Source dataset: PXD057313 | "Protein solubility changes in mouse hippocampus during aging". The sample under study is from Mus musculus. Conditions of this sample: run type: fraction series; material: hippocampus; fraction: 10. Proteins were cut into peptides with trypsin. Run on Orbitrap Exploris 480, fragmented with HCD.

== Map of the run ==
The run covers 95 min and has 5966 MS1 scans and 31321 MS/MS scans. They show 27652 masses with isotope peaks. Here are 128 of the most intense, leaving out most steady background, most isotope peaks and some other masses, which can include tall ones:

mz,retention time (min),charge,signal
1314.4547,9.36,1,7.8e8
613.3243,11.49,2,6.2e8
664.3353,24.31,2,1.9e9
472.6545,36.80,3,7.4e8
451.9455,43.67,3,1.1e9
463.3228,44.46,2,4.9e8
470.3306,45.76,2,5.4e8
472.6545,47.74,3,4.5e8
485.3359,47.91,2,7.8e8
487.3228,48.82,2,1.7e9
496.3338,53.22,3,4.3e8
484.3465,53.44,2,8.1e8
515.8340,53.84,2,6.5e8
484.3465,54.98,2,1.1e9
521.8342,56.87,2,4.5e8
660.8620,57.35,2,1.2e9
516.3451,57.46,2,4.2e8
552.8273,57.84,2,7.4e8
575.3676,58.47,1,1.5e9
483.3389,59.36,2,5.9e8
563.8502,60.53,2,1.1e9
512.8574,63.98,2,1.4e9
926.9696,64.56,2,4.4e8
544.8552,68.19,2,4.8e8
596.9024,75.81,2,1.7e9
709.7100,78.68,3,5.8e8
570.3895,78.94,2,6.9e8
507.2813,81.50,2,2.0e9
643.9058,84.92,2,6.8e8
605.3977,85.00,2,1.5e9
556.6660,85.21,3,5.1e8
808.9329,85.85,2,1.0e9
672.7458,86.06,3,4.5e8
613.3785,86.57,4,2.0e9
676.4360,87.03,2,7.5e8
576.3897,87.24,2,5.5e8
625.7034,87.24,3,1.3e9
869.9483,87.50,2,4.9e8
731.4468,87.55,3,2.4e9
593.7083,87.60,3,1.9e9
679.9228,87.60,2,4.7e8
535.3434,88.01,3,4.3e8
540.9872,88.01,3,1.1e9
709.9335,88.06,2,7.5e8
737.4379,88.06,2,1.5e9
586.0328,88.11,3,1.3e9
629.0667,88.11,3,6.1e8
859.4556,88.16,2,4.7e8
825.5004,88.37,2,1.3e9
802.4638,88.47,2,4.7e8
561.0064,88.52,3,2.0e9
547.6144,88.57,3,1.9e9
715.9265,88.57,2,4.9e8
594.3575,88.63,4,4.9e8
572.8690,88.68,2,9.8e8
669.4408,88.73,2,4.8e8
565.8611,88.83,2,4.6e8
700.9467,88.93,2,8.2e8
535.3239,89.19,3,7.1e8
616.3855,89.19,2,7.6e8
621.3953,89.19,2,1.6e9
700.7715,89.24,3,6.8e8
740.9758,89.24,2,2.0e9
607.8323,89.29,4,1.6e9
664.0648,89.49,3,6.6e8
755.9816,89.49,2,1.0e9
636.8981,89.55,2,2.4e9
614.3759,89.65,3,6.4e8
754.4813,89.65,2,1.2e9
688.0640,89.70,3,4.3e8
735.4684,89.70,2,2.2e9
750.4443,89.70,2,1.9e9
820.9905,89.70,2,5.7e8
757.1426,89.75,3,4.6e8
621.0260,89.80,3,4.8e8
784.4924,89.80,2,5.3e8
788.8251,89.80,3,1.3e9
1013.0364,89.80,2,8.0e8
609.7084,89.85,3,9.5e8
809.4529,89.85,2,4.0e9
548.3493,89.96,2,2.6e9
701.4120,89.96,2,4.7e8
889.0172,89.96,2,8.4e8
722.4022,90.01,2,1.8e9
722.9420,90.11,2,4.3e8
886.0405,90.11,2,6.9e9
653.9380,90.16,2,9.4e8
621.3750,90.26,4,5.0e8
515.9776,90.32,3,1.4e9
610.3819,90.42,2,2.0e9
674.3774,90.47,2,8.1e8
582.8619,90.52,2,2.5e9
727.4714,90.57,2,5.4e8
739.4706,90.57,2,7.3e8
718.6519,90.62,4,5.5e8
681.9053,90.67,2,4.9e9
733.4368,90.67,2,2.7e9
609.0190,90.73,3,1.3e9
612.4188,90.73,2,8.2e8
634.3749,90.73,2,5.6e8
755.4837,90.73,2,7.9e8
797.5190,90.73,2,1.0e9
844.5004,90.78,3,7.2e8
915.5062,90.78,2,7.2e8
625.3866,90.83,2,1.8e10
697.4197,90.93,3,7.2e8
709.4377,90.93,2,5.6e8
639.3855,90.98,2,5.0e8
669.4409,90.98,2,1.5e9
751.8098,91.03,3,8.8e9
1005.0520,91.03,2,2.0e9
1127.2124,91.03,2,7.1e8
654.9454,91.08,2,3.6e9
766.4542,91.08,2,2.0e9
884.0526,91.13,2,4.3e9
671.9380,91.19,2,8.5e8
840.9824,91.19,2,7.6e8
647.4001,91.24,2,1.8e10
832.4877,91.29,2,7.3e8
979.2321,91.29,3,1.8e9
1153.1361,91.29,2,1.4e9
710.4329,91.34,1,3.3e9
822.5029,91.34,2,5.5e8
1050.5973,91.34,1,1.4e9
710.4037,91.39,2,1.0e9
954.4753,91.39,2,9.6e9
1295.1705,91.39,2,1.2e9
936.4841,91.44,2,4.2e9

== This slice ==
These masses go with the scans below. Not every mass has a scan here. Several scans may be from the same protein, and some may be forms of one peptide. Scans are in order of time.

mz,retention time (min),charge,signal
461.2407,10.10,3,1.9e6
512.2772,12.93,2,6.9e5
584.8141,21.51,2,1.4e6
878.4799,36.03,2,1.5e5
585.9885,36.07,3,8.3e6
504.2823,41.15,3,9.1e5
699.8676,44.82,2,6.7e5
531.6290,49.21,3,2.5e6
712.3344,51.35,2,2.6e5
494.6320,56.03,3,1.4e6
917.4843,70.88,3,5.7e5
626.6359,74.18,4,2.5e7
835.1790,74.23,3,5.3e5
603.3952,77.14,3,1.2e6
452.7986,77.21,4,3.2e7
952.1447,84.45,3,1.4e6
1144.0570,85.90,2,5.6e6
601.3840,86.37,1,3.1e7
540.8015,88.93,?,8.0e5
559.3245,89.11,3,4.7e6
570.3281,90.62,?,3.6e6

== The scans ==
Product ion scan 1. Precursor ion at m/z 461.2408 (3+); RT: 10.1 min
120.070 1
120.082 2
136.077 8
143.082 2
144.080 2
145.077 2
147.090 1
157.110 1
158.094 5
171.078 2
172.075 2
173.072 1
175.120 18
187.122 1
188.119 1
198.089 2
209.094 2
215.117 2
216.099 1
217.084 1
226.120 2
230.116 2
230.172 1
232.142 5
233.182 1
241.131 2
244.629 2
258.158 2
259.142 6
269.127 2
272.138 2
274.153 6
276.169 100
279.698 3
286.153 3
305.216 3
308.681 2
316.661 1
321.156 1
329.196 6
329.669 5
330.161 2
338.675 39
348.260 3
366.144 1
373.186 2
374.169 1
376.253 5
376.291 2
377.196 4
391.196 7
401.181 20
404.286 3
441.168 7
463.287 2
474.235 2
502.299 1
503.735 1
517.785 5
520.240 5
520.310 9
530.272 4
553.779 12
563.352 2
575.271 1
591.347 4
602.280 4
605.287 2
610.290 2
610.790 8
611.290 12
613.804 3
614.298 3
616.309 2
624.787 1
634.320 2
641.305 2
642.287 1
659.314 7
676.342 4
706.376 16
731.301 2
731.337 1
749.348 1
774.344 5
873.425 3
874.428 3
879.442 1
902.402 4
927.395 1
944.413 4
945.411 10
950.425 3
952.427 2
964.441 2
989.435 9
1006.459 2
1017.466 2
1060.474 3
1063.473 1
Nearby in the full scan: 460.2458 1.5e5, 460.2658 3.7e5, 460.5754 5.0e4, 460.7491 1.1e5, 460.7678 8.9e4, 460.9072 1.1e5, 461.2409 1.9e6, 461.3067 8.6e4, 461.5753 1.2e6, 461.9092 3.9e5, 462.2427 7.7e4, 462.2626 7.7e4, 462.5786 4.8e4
Best candidate: [TMTpro]-ASGADERDTR
Confidence: 0.99
From: Microtubule-associated protein 6 (Map6, Q7TSJ2)
Peak annotations: [(157.110, "y1-H2O"), (158.094, "y1-NH3"), (175.120, "y1"), (198.089, "int(SGA-H2O)"), (216.099, "int(SGA)"), (217.084, "int(DT)"), (258.158, "y2-H2O"), (259.142, "y2-NH3"), (272.138, "int(RD)"), (274.153, "y4(2+)"), (276.169, "y2"), (286.153, "int(ER)"), (305.216, "cleaved tag"), (329.669, "y5-H2O(2+)"), (330.161, "y5-NH3(2+)"), (338.675, "y5(2+)"), (348.260, "a1"), (373.186, "y3-H2O"), (374.169, "y3-NH3"), (376.253, "b1"), (391.196, "y3"), (401.181, "int(DER)"), (463.287, "b2"), (502.299, "b3-H2O"), (503.735, "y9(2+)"), (520.310, "b3"), (530.272, "y4-NH3"), (553.779, "b8(2+)"), (563.352, "a4"), (591.347, "b4"), (659.314, "y5-NH3"), (676.342, "y5"), (706.376, "b5"), (774.344, "y6-NH3"), (902.402, "y8-NH3"), (989.435, "y9-NH3"), (1006.459, "y9")]

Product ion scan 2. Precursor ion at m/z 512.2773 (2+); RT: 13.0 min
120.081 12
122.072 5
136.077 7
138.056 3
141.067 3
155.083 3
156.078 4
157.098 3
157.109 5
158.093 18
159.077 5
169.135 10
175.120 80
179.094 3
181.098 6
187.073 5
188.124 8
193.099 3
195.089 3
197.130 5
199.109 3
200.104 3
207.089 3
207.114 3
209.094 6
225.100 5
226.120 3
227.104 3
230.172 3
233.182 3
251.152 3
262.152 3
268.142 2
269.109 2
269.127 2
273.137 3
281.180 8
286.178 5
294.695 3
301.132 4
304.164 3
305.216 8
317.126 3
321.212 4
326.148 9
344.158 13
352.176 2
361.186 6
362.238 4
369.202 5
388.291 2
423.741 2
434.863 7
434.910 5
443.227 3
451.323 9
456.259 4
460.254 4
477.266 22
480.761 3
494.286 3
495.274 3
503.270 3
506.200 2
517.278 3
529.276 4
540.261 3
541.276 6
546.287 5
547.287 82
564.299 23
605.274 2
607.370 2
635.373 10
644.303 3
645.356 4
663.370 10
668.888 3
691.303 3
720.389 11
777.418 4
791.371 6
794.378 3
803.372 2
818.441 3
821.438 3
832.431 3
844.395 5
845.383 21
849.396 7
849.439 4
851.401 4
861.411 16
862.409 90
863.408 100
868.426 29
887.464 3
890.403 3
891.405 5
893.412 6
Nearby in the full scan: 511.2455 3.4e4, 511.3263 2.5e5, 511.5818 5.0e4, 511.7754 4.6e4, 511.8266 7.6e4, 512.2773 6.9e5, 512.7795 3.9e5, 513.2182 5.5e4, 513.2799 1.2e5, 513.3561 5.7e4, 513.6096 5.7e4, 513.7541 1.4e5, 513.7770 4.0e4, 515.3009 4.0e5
Best candidate: [TMTpro]-GDSVGER
Confidence: 0.98
From: non-specific serine/threonine protein kinase (Lmtk3, A0A3B2WCD2)
Peak annotations: [(157.109, "y1-H2O"), (158.093, "y1-NH3"), (175.120, "y1"), (304.164, "y2"), (305.216, "cleaved tag"), (344.158, "y3-NH3"), (361.186, "y3"), (362.238, "b1"), (443.227, "y4-NH3"), (460.254, "y4"), (477.266, "b2"), (503.270, "p-H2O(2+)"), (529.276, "y5-H2O"), (546.287, "b3-H2O"), (547.287, "y5"), (564.299, "b3"), (635.373, "a4"), (644.303, "y6-H2O"), (645.356, "b4-H2O"), (663.370, "b4"), (720.389, "b5"), (821.438, "a6"), (849.439, "b6")]

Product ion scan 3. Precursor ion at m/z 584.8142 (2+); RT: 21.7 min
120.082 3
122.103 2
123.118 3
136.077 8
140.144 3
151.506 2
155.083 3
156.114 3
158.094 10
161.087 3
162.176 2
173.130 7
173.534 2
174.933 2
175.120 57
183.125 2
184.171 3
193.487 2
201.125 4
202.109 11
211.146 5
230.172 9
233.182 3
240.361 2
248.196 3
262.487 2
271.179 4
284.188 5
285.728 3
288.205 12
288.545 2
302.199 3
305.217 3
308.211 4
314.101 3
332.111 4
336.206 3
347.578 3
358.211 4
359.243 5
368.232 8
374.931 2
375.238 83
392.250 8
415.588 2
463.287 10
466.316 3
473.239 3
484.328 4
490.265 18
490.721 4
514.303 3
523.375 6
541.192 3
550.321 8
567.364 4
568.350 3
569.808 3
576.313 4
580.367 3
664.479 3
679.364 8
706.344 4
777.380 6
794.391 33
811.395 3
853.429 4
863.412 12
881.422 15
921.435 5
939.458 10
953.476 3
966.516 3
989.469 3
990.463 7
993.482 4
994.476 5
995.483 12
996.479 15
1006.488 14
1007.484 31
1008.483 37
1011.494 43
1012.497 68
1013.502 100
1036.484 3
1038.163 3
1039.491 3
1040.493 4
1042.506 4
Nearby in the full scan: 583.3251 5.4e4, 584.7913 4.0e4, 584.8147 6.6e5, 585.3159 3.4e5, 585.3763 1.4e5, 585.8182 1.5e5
Best candidate: [TMTpro]-SASEDSIR
Confidence: 0.99
From: Sodium channel protein type 2 subunit alpha (Scn2a, B1AWN6)
Peak annotations: [(158.094, "y1-NH3"), (175.120, "y1"), (271.179, "y2-NH3"), (288.205, "y2"), (305.217, "cleaved tag"), (314.101, "int(SED-H2O)"), (332.111, "int(SED)"), (358.211, "y3-NH3"), (375.238, "y3"), (392.250, "b1"), (463.287, "b2"), (473.239, "y4-NH3"), (490.265, "y4"), (550.321, "b3"), (679.364, "b4"), (706.344, "y6"), (777.380, "y7"), (794.391, "b5"), (853.429, "a6"), (863.412, "b6-H2O"), (881.422, "b6")]

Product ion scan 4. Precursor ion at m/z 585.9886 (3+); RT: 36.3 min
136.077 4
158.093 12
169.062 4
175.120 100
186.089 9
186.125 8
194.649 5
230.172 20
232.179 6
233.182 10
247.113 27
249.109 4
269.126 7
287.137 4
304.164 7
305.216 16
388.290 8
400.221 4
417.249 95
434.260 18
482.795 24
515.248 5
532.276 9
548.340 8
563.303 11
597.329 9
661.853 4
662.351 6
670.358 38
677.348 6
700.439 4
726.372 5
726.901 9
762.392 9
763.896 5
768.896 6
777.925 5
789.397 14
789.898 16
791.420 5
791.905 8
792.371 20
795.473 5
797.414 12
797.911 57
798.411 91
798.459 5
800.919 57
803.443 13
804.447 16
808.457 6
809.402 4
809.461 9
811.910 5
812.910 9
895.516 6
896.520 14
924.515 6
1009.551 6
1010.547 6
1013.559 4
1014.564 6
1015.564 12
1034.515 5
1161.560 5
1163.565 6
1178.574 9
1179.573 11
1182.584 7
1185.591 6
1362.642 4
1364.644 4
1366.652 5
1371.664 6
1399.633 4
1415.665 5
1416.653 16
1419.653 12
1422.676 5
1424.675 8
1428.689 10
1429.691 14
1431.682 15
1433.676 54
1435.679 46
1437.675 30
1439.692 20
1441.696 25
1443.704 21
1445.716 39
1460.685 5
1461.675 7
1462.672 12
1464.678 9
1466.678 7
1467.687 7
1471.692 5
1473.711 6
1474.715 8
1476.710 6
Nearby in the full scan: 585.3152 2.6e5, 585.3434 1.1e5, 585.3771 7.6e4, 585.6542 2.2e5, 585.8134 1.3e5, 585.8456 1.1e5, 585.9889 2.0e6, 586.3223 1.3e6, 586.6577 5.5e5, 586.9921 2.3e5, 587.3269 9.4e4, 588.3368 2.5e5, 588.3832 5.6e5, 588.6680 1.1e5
Best candidate: [TMTpro]-EENDK[TMTpro]DLER
Confidence: 0.99
From: Eukaryotic translation initiation factor 3 subunit A (Eif3a, P23116)
Peak annotations: [(158.093, "y1-NH3"), (175.120, "y1"), (287.137, "y2-NH3"), (304.164, "y2"), (305.216, "cleaved tag"), (400.221, "y3-NH3"), (417.249, "y3"), (434.260, "b1"), (482.795, "y5(2+)"), (515.248, "y4-NH3"), (532.276, "y4"), (563.303, "b2"), (597.329, "y7(2+)"), (661.853, "y8(2+)"), (662.351, "y8(2+)+i"), (670.358, "b6(2+)"), (677.348, "b3"), (726.901, "b7(2+)"), (791.420, "b8(2+)"), (792.371, "b4")]

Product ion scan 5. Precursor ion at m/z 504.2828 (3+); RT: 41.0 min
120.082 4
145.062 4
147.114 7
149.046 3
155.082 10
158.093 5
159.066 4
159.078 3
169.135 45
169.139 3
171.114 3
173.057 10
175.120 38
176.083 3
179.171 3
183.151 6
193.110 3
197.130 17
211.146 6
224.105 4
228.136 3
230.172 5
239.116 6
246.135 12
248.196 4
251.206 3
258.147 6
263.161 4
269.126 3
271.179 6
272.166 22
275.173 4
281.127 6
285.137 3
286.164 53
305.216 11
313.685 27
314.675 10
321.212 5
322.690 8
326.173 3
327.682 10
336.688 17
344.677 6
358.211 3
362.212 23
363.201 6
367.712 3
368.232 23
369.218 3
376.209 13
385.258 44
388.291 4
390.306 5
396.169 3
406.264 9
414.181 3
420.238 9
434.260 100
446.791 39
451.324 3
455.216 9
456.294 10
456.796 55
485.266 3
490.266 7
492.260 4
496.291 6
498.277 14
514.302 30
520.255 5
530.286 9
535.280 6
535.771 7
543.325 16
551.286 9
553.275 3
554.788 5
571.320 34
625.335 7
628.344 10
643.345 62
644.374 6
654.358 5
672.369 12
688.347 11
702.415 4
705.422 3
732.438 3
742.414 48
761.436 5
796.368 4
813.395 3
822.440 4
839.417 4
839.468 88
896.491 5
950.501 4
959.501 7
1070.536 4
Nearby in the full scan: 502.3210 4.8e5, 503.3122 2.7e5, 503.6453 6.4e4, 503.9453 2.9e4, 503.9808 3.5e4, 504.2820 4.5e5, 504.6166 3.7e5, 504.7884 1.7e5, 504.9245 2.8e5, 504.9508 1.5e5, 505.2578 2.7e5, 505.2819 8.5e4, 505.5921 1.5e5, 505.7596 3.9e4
Best candidate: [TMTpro]-EHTPVEEPLR
Confidence: 0.99
From: Calmodulin-regulated spectrin-associated protein 1 (Camsap1, A2AHC3)
Peak annotations: [(158.093, "y1-NH3"), (169.135, "int(PV-CO)"), (175.120, "y1"), (183.151, "int(PL-CO)"), (197.130, "int(PV)"), (211.146, "int(PL)"), (239.116, "int(HT)"), (271.179, "y2-NH3"), (286.164, "b2(2+)"), (305.216, "cleaved tag"), (326.173, "int(PVE)"), (327.682, "b3-H2O(2+)"), (336.688, "b3(2+)"), (363.201, "y6-NH3(2+)"), (368.232, "y3-NH3"), (376.209, "b4-H2O(2+)"), (385.258, "y3"), (406.264, "a1"), (420.238, "y7(2+)"), (434.260, "b1"), (455.216, "int(PVEE)"), (490.266, "b6-H2O(2+)"), (496.291, "y4-H2O"), (498.277, "p-H2O(3+)"), (514.302, "y4"), (530.286, "y9-H2O(2+)"), (543.325, "a2"), (554.788, "b7-H2O(2+)"), (571.320, "b2"), (625.335, "y5-H2O"), (643.345, "y5"), (644.374, "a3"), (654.358, "b3-H2O"), (672.369, "b3"), (742.414, "y6"), (822.440, "y7-NH3"), (839.468, "y7")]

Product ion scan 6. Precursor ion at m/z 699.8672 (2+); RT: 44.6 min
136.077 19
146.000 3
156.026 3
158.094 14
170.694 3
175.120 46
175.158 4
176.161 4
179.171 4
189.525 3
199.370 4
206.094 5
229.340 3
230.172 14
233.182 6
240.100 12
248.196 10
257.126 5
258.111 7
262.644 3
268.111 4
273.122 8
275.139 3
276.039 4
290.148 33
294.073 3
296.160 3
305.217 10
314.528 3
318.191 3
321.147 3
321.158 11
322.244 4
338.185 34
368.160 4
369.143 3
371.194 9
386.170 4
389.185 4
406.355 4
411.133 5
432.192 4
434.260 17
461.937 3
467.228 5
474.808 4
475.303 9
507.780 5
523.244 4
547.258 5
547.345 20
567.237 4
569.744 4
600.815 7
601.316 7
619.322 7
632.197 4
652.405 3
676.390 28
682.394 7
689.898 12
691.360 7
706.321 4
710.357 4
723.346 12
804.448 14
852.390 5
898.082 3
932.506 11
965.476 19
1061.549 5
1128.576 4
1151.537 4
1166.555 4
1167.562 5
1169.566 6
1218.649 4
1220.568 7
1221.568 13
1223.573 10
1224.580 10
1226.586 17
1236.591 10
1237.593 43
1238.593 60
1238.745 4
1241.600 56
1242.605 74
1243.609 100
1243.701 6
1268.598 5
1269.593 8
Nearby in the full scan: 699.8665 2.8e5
Best candidate: [TMTpro]-ELEQQEYR
Confidence: 0.99
From: Dynein axonemal assembly factor 9 (Dnaaf9, Q7TT23)
Peak annotations: [(136.077, "imm(Y)"), (158.094, "y1-NH3"), (175.120, "y1"), (305.217, "cleaved tag"), (321.158, "y2-NH3"), (338.185, "y2"), (368.160, "int(EQQ-H2O)"), (371.194, "int(LEQ)"), (386.170, "int(EQQ)"), (434.260, "b1"), (467.228, "y3"), (547.345, "b2"), (676.390, "b3"), (691.360, "p-NH3(2+)"), (706.321, "y5-NH3"), (723.346, "y5"), (804.448, "b4"), (852.390, "y6"), (932.506, "b5"), (965.476, "y7"), (1061.549, "b6")]

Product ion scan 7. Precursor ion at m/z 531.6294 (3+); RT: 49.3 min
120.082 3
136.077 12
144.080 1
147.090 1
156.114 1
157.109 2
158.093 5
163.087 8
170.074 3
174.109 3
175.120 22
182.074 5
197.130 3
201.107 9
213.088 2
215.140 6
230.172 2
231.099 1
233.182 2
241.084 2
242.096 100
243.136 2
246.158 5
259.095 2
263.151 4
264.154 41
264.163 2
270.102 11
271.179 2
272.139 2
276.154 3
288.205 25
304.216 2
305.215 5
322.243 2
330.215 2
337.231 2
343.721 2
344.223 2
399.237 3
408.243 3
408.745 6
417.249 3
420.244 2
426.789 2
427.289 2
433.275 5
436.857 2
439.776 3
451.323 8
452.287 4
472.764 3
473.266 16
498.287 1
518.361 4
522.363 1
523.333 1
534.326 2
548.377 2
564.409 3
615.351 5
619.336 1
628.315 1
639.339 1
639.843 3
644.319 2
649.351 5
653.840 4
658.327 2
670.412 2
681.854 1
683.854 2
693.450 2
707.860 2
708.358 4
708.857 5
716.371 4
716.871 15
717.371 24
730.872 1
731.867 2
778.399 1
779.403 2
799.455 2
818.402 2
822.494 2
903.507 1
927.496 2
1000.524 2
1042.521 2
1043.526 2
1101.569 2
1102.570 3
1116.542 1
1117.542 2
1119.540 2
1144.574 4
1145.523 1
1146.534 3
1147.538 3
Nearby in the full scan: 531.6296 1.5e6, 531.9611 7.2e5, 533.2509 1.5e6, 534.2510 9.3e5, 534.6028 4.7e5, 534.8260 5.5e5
Best candidate: [TMTpro]-QTDEERLELR
Confidence: 0.99
From: Isoform 3 of Phosphatase and actin regulator 1 (Phactr1, Q2M3X8-3) (or a close relative)
Peak annotations: [(157.109, "y1-H2O"), (158.093, "y1-NH3"), (175.120, "y1"), (271.179, "y2-NH3"), (288.205, "y2"), (305.215, "cleaved tag"), (343.721, "y5(2+)"), (399.237, "y3-H2O"), (408.243, "y6(2+)"), (417.249, "y3"), (433.275, "b1"), (472.764, "y7(2+)"), (534.326, "b2"), (649.351, "b3"), (778.399, "b4"), (927.496, "y7-NH3"), (1042.521, "y8-NH3"), (1043.526, "y8-NH3+i")]

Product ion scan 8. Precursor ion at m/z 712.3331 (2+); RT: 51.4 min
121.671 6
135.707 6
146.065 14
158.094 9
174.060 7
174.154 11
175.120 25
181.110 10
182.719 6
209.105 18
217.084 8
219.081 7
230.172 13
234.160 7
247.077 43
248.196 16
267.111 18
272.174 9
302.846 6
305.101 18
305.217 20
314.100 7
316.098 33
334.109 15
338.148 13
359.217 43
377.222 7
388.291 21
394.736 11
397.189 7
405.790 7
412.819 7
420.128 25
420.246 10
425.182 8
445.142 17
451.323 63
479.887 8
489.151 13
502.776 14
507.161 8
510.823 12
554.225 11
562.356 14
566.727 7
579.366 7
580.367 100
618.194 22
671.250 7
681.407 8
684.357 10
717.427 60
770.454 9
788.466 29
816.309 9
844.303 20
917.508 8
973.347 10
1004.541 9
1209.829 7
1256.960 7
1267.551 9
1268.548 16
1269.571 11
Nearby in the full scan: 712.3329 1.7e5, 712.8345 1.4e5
Best candidate: [Acetyl]-MMDSEAHEK[TMTpro]
Confidence: 0.99
From: Mitochondrial nicotinamide adenine dinucleotide transporter SLC25A51 (Slc25a51, Q5HZI9)
Peak annotations: [(146.065, "a1"), (174.060, "b1"), (181.110, "int(AH-CO)"), (209.105, "int(AH)"), (217.084, "int(SE)"), (219.081, "int(MD-CO)"), (247.077, "int(MD)"), (267.111, "int(HE)"), (305.101, "b2"), (305.217, "cleaved tag"), (316.098, "int(MDS-H2O)"), (334.109, "int(MDS)"), (338.148, "int(EAH)"), (394.736, "y4(2+)"), (420.128, "b3"), (425.182, "int(SEAH)"), (451.323, "y1"), (489.151, "b4-H2O"), (502.776, "y6(2+)"), (507.161, "b4"), (562.356, "y2-H2O"), (580.367, "y2"), (618.194, "b5-H2O"), (717.427, "y3"), (770.454, "y4-H2O"), (788.466, "y4"), (816.309, "a7"), (844.303, "b7"), (917.508, "y5"), (973.347, "b8"), (1004.541, "y6")]

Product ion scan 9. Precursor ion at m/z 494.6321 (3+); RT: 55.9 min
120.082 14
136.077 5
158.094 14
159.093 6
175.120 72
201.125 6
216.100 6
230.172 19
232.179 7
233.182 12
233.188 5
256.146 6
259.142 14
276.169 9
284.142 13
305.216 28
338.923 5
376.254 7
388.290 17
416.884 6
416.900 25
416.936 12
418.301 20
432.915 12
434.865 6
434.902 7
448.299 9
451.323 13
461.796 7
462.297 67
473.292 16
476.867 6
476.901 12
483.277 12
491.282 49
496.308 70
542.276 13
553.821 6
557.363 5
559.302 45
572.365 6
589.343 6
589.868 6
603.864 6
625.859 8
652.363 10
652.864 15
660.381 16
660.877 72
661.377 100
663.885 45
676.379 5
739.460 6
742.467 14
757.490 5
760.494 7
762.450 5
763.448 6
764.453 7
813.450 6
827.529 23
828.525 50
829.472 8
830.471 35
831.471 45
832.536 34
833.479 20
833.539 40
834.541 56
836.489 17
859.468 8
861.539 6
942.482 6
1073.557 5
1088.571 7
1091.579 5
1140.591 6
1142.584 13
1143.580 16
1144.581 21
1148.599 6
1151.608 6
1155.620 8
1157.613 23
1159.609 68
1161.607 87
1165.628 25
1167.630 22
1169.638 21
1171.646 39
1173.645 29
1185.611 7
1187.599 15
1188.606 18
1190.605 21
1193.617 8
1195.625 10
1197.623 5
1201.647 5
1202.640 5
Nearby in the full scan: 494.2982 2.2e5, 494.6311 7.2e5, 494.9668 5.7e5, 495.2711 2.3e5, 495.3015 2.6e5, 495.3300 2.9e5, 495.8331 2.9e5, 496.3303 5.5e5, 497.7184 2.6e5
Best candidate: [TMTpro]-ADK[TMTpro]PWTR
Confidence: 0.95
From: Isoform 3 of Phosphatase and actin regulator 1 (Phactr1, Q2M3X8-3) (or a close relative)
Peak annotations: [(158.094, "y1-NH3"), (159.093, "imm(W)"), (175.120, "y1"), (259.142, "y2-NH3"), (276.169, "y2"), (305.216, "cleaved tag"), (376.254, "b1"), (462.297, "b3(2+)"), (491.282, "b2"), (496.308, "y5(2+)"), (542.276, "y4-NH3"), (553.821, "y6(2+)"), (559.302, "y4"), (603.864, "b5(2+)"), (831.471, "int(DK[TMTpro]PW)")]

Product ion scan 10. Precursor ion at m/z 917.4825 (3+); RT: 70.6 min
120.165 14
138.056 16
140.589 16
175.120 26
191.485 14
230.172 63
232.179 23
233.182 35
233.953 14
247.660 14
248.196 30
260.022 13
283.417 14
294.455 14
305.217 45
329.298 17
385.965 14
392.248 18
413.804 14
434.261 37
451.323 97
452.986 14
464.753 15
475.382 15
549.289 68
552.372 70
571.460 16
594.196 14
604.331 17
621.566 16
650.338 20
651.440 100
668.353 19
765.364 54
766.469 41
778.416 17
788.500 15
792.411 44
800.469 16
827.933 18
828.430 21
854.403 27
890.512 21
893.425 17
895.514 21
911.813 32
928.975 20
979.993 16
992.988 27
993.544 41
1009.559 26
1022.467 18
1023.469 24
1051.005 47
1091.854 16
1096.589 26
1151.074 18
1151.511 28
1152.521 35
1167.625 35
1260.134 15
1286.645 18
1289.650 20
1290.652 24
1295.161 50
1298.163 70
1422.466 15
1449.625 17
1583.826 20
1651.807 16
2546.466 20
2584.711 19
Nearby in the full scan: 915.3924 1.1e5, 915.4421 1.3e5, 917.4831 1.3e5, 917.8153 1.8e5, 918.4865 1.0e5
Best candidate: [TMTpro]-EDTDQEEK[TMTpro]ASNEDVTK[TMTpro]
Confidence: 0.99
From: PC4 and SFRS1-interacting protein (Psip1, Q99JF8)
Peak annotations: [(305.217, "cleaved tag"), (434.261, "b1"), (451.323, "y1"), (549.289, "b2"), (552.372, "y2"), (650.338, "b3"), (651.440, "y3"), (765.364, "b4"), (766.469, "y4"), (792.411, "b8(2+)"), (800.469, "y9(2+)"), (827.933, "b9(2+)"), (828.430, "b9(2+)+i"), (893.425, "b5"), (895.514, "y5"), (911.813, "p-NH3(3+)"), (992.988, "b12(2+)"), (993.544, "y12(2+)"), (1009.559, "y6"), (1022.467, "b6"), (1096.589, "y7"), (1151.511, "b7"), (1152.521, "b7+i"), (1167.625, "y8"), (1583.826, "b8")]

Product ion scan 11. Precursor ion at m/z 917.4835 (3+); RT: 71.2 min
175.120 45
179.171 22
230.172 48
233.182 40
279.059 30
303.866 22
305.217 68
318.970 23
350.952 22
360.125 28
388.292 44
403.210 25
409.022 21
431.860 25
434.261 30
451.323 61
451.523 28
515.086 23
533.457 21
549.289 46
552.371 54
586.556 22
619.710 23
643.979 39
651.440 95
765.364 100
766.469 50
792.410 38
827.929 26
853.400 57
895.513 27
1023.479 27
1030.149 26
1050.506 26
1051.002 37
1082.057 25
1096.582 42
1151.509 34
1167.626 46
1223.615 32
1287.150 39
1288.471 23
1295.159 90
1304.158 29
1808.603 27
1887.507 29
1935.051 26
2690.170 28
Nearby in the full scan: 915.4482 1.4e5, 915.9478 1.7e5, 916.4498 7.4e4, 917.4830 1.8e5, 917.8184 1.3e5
Same precursor as scan 10. Shared peaks include that scan's b9(2+), y1, y2, y3, y4, y5, y7 and y8.
Best candidate: [TMTpro]-EDTDQEEK[TMTpro]ASNEDVTK[TMTpro]
Confidence: 0.99
From: PC4 and SFRS1-interacting protein (Psip1, Q99JF8)
Peak annotations: [(305.217, "cleaved tag"), (434.261, "b1"), (451.323, "y1"), (549.289, "b2"), (552.371, "y2"), (651.440, "y3"), (765.364, "b4"), (766.469, "y4"), (792.410, "b8(2+)"), (827.929, "b9(2+)"), (895.513, "y5"), (1050.506, "b13(2+)"), (1051.002, "b13(2+)+i"), (1096.582, "y7"), (1151.509, "b7"), (1167.626, "y8")]

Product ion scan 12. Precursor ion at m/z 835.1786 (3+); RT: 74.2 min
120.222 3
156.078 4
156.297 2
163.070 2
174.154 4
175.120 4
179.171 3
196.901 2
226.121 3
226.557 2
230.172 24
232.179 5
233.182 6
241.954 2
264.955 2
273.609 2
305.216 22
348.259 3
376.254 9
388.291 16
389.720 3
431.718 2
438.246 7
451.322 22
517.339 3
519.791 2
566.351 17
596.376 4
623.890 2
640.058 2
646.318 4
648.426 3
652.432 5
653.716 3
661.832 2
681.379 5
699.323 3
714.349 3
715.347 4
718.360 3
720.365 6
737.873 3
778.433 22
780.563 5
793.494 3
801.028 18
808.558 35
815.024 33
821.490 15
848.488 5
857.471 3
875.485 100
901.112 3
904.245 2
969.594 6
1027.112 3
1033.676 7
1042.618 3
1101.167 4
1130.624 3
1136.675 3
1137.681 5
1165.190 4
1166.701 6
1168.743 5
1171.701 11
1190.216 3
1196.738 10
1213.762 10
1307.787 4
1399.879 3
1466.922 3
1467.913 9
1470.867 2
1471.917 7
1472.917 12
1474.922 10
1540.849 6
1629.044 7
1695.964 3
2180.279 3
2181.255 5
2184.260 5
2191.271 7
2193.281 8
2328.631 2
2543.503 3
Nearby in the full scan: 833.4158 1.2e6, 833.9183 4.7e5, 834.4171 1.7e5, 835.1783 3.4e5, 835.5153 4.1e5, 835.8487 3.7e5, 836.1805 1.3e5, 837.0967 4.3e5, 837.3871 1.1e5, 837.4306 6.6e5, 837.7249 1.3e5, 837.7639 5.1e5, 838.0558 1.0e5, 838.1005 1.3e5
Best candidate: [TMTpro]-AK[TMTpro]PQYK[TMTpro]PPDDK[TMTpro]
Confidence: 0.99
From: Microtubule-associated protein 6 (Map6, Q7TSJ2)
Peak annotations: [(226.121, "int(PQ)"), (305.216, "cleaved tag"), (348.259, "a1"), (376.254, "b1"), (389.720, "y4(2+)"), (438.246, "y5(2+)"), (451.322, "y1"), (517.339, "b4(2+)"), (566.351, "y2"), (596.376, "int(YK[TMTpro])"), (681.379, "y3"), (778.433, "y4"), (780.563, "a2"), (808.558, "b2"), (815.024, "b6(2+)"), (821.490, "int(K[TMTpro]PQY)"), (848.488, "y9(2+)"), (857.471, "y5-H2O"), (875.485, "y5"), (969.594, "b9(2+)"), (1027.112, "b10(2+)"), (1033.676, "b4"), (1168.743, "a5"), (1196.738, "b5"), (1307.787, "y6"), (1470.867, "y7"), (1629.044, "b6"), (1695.964, "y9")]

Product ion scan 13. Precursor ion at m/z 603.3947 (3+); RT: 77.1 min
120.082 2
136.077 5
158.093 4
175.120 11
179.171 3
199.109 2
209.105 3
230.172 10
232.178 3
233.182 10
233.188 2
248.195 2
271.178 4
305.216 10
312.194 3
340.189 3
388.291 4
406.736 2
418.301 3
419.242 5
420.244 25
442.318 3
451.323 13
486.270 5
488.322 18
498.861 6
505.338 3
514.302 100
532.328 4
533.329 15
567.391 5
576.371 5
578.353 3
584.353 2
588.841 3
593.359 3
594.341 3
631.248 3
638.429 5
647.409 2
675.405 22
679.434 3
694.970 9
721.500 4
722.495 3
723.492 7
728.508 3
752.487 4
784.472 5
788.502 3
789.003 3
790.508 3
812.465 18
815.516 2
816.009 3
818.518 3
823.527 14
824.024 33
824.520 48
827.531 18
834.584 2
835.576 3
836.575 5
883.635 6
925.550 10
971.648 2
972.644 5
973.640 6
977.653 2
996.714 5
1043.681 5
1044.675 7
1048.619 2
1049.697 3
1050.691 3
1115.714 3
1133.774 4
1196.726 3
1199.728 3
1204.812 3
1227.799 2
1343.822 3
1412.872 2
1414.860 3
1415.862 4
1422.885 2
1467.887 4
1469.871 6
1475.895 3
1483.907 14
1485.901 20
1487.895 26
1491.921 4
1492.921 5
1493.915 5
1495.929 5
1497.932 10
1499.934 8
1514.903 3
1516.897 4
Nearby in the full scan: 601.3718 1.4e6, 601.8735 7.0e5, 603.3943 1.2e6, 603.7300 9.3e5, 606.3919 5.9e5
Best candidate: [TMTpro]-DIAAHIK[TMTpro]K[TMTpro]
Confidence: 0.99
From: Dynein light chain 1, cytoplasmic (Dynll1, P63168)
Peak annotations: [(305.216, "cleaved tag"), (406.736, "b5(2+)"), (420.244, "b1"), (442.318, "y2(2+)"), (451.323, "y1"), (498.861, "y3(2+)"), (505.338, "a2"), (533.329, "b2"), (567.391, "y4(2+)"), (576.371, "a3"), (638.429, "y6(2+)"), (647.409, "a4"), (675.405, "b4"), (679.434, "b7(2+)"), (694.970, "y7(2+)"), (784.472, "a5"), (812.465, "b5"), (883.635, "y2"), (925.550, "b6"), (996.714, "y3"), (1133.774, "y4"), (1204.812, "y5")]

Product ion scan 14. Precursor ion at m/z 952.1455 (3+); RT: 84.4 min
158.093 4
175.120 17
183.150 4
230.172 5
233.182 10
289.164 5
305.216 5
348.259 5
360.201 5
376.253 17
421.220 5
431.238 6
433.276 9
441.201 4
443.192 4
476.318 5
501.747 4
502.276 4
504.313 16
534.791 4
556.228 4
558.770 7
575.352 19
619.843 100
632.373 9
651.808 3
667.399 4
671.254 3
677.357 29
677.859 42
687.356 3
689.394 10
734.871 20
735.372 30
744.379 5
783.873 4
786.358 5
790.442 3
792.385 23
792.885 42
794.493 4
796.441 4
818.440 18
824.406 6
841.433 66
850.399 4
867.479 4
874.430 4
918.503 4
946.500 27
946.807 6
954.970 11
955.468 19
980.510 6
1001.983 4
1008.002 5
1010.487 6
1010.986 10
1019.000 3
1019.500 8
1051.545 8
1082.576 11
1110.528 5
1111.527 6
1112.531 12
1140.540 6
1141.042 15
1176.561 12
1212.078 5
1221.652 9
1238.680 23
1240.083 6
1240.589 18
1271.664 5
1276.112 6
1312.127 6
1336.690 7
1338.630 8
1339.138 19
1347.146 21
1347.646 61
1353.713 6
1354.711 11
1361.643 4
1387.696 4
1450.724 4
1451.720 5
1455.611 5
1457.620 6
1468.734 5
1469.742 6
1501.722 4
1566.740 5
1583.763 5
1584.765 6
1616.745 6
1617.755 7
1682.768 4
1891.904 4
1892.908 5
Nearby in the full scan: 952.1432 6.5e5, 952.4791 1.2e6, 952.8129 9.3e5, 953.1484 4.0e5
Best candidate: [TMTpro]-AGAAGGEQPLDDDDGLARPGGGAAAAGGR
Confidence: 0.99
From: Growth arrest-specific protein 1 (Gas1, Q01721)
Peak annotations: [(158.093, "y1-NH3"), (175.120, "y1"), (289.164, "y3"), (305.216, "cleaved tag"), (348.259, "a1"), (360.201, "y4"), (376.253, "b1"), (421.220, "y11(2+)"), (431.238, "y5"), (433.276, "b2"), (441.201, "int(PLDD)"), (476.318, "a3"), (502.276, "y6"), (504.313, "b3"), (534.791, "y13(2+)"), (556.228, "int(PLDDD)"), (575.352, "b4"), (619.843, "y15(2+)"), (632.373, "b5"), (671.254, "int(PLDDDD)"), (677.357, "y16(2+)"), (677.859, "y16(2+)+i"), (687.356, "y9"), (689.394, "b6"), (734.871, "y17(2+)"), (735.372, "y17(2+)+i"), (744.379, "y10"), (783.873, "y18-NH3(2+)"), (790.442, "a7"), (792.385, "y18(2+)"), (792.885, "y18(2+)+i"), (818.440, "b7"), (824.406, "y11-NH3"), (841.433, "y11"), (918.503, "a8"), (946.500, "b8"), (954.970, "y21(2+)"), (955.468, "y21(2+)+i"), (980.510, "y12-NH3"), (1010.487, "y22-NH3(2+)"), (1010.986, "y22-NH3(2+)+i"), (1019.000, "y22(2+)"), (1051.545, "y13-NH3"), (1140.540, "y25(2+)"), (1141.042, "y25(2+)+i"), (1221.652, "y15-NH3"), (1238.680, "y15"), (1240.083, "y28(2+)"), (1271.664, "b11"), (1336.690, "y16-NH3"), (1353.713, "y16"), (1450.724, "y17-H2O"), (1451.720, "y17-NH3"), (1468.734, "y17"), (1469.742, "y17+i"), (1501.722, "b13"), (1566.740, "y18-NH3"), (1583.763, "y18"), (1584.765, "y18+i"), (1616.745, "b14"), (1617.755, "b14+i"), (1891.904, "y21-NH3"), (1892.908, "y21-NH3+i")]

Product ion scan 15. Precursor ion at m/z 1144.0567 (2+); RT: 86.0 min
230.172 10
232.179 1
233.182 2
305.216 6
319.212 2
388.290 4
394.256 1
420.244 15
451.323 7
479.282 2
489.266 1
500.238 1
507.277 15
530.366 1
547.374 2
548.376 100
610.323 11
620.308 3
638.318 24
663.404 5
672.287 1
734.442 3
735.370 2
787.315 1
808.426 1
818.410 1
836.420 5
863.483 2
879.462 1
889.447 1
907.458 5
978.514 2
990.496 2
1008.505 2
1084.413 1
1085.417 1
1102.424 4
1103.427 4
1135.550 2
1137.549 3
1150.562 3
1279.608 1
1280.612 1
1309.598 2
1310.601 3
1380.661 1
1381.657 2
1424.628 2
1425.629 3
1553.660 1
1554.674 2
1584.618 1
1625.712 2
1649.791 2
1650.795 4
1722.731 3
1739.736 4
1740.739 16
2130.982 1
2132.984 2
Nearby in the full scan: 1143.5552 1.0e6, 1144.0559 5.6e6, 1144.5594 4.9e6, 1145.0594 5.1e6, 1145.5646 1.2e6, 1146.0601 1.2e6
Best candidate: [TMTpro]-DSMPTATEGDDEADPK[TMTpro]
Confidence: 0.99
From: Selenocysteine-specific elongation factor (Eefsec, Q9JHW4)
Peak annotations: [(305.216, "cleaved tag"), (420.244, "b1"), (451.323, "y1"), (479.282, "a2"), (489.266, "b2-H2O"), (500.238, "int(PTATE)"), (507.277, "b2"), (530.366, "y2-H2O"), (548.376, "y2"), (610.323, "a3"), (620.308, "b3-H2O"), (638.318, "b3"), (663.404, "y3"), (734.442, "y4"), (735.370, "b4"), (808.426, "a5"), (818.410, "b5-H2O"), (836.420, "b5"), (863.483, "y5"), (879.462, "a6"), (889.447, "b6-H2O"), (907.458, "b6"), (978.514, "y6"), (990.496, "b7-H2O"), (1008.505, "b7"), (1135.550, "p-NH3(2+)"), (1137.549, "b8"), (1150.562, "y8"), (1279.608, "y9"), (1280.612, "y9+i"), (1309.598, "b10"), (1310.601, "b10+i"), (1380.661, "y10"), (1381.657, "y10+i"), (1424.628, "b11"), (1425.629, "b11+i"), (1553.660, "b12"), (1649.791, "y13"), (1739.736, "b14")]

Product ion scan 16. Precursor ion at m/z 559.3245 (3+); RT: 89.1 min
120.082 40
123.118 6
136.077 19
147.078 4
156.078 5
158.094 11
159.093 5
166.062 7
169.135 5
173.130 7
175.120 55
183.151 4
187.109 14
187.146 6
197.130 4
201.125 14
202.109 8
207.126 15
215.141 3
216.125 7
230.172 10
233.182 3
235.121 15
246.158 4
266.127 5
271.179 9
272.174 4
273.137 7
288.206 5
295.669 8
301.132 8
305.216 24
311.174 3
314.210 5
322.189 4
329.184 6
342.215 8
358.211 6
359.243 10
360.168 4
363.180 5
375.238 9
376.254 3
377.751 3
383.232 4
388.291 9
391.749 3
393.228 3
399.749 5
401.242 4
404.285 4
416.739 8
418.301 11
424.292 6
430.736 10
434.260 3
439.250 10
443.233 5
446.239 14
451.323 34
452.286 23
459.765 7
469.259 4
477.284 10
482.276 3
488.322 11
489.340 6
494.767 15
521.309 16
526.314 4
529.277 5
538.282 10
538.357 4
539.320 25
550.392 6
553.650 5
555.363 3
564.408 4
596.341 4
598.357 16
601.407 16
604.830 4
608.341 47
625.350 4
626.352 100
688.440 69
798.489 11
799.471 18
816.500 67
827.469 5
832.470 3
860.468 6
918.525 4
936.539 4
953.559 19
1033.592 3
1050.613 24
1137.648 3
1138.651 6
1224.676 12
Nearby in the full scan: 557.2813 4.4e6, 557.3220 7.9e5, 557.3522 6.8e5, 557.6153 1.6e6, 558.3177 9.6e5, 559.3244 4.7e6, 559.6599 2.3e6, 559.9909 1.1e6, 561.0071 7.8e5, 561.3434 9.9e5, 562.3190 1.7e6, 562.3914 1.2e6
Best candidate: [TMTpro]-FSSPHQSLLSIR
Confidence: 0.99
From: Sodium channel protein type 2 subunit alpha (Scn2a, B1AWN6)
Peak annotations: [(120.082, "imm(F)"), (158.094, "y1-NH3"), (173.130, "int(SL-CO)"), (175.120, "y1"), (201.125, "int(SL)"), (207.126, "int(PH-CO)"), (235.121, "int(PH)"), (266.127, "int(HQ)"), (271.179, "y2-NH3"), (288.206, "y2"), (305.216, "cleaved tag"), (311.174, "int(QSL-H2O)"), (314.210, "int(SLL)"), (329.184, "int(QSL)"), (358.211, "y3-NH3"), (363.180, "int(PHQ)"), (375.238, "y3"), (399.749, "y7-H2O(2+)"), (401.242, "int(SLLS)"), (424.292, "a1"), (430.736, "b5(2+)"), (452.286, "b1"), (477.284, "y8(2+)"), (488.322, "y4"), (494.767, "b6(2+)"), (521.309, "b2-H2O"), (529.277, "b7-H2O(2+)"), (538.282, "b7(2+)"), (539.320, "b2"), (553.650, "p-NH3(3+)"), (598.357, "a3"), (601.407, "y5"), (608.341, "b3-H2O"), (626.352, "b3"), (688.440, "y6"), (798.489, "y7-H2O"), (799.471, "y7-NH3"), (816.500, "y7"), (832.470, "a5"), (860.468, "b5"), (936.539, "y8-NH3"), (953.559, "y8"), (1033.592, "y9-NH3"), (1050.613, "y9"), (1137.648, "y10"), (1224.676, "y11")]

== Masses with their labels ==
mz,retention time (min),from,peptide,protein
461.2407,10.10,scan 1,[TMTpro]-ASGADERDTR,Map6
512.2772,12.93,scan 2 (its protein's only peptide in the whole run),[TMTpro]-GDSVGER,Lmtk3 (rests on one peptide)
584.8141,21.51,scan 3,[TMTpro]-SASEDSIR,Scn2a
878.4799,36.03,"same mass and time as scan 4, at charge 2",[TMTpro]-EENDK[TMTpro]DLER,Eif3a
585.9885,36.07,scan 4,[TMTpro]-EENDK[TMTpro]DLER,Eif3a
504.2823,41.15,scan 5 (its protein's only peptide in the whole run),[TMTpro]-EHTPVEEPLR,Camsap1 (rests on one peptide)
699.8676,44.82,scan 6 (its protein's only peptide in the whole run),[TMTpro]-ELEQQEYR,Dnaaf9 (rests on one peptide)
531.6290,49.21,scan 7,[TMTpro]-QTDEERLELR,Phactr1 (or a close relative)
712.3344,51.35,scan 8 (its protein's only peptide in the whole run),[Acetyl]-MMDSEAHEK[TMTpro],Slc25a51 (rests on one peptide)
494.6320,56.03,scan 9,[TMTpro]-ADK[TMTpro]PWTR,Phactr1 (or a close relative)
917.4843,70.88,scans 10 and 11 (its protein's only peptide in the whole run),[TMTpro]-EDTDQEEK[TMTpro]ASNEDVTK[TMTpro],Psip1 (rests on one peptide)
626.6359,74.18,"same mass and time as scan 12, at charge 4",[TMTpro]-AK[TMTpro]PQYK[TMTpro]PPDDK[TMTpro],Map6
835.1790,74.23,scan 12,[TMTpro]-AK[TMTpro]PQYK[TMTpro]PPDDK[TMTpro],Map6
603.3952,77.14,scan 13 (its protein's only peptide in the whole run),[TMTpro]-DIAAHIK[TMTpro]K[TMTpro],Dynll1 (rests on one peptide)
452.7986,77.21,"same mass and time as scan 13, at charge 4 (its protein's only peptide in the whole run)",[TMTpro]-DIAAHIK[TMTpro]K[TMTpro],Dynll1 (rests on one peptide)
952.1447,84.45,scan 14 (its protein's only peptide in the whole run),[TMTpro]-AGAAGGEQPLDDDDGLARPGGGAAAAGGR,Gas1 (rests on one peptide)
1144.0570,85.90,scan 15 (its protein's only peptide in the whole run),[TMTpro]-DSMPTATEGDDEADPK[TMTpro],Eefsec (rests on one peptide)
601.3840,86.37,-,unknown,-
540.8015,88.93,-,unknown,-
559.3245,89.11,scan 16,[TMTpro]-FSSPHQSLLSIR,Scn2a
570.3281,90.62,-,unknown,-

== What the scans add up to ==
- Scans 1 and 12: 2 peptides of Microtubule-associated protein 6 (Map6, Q7TSJ2). These scans cover residues 365-374 and 448-458 of its 906 residues.
- Scans 3 and 16: 2 peptides of Sodium channel protein type 2 subunit alpha (Scn2a, B1AWN6). These scans cover residues 526-533 and 552-563 of its 2006 residues.
- Scans 7 and 9: 2 peptides of Isoform 3 of Phosphatase and actin regulator 1 (Phactr1, Q2M3X8-3). These scans cover residues 508-517 and 600-606 of its 642 residues. Each could also come from a close relative.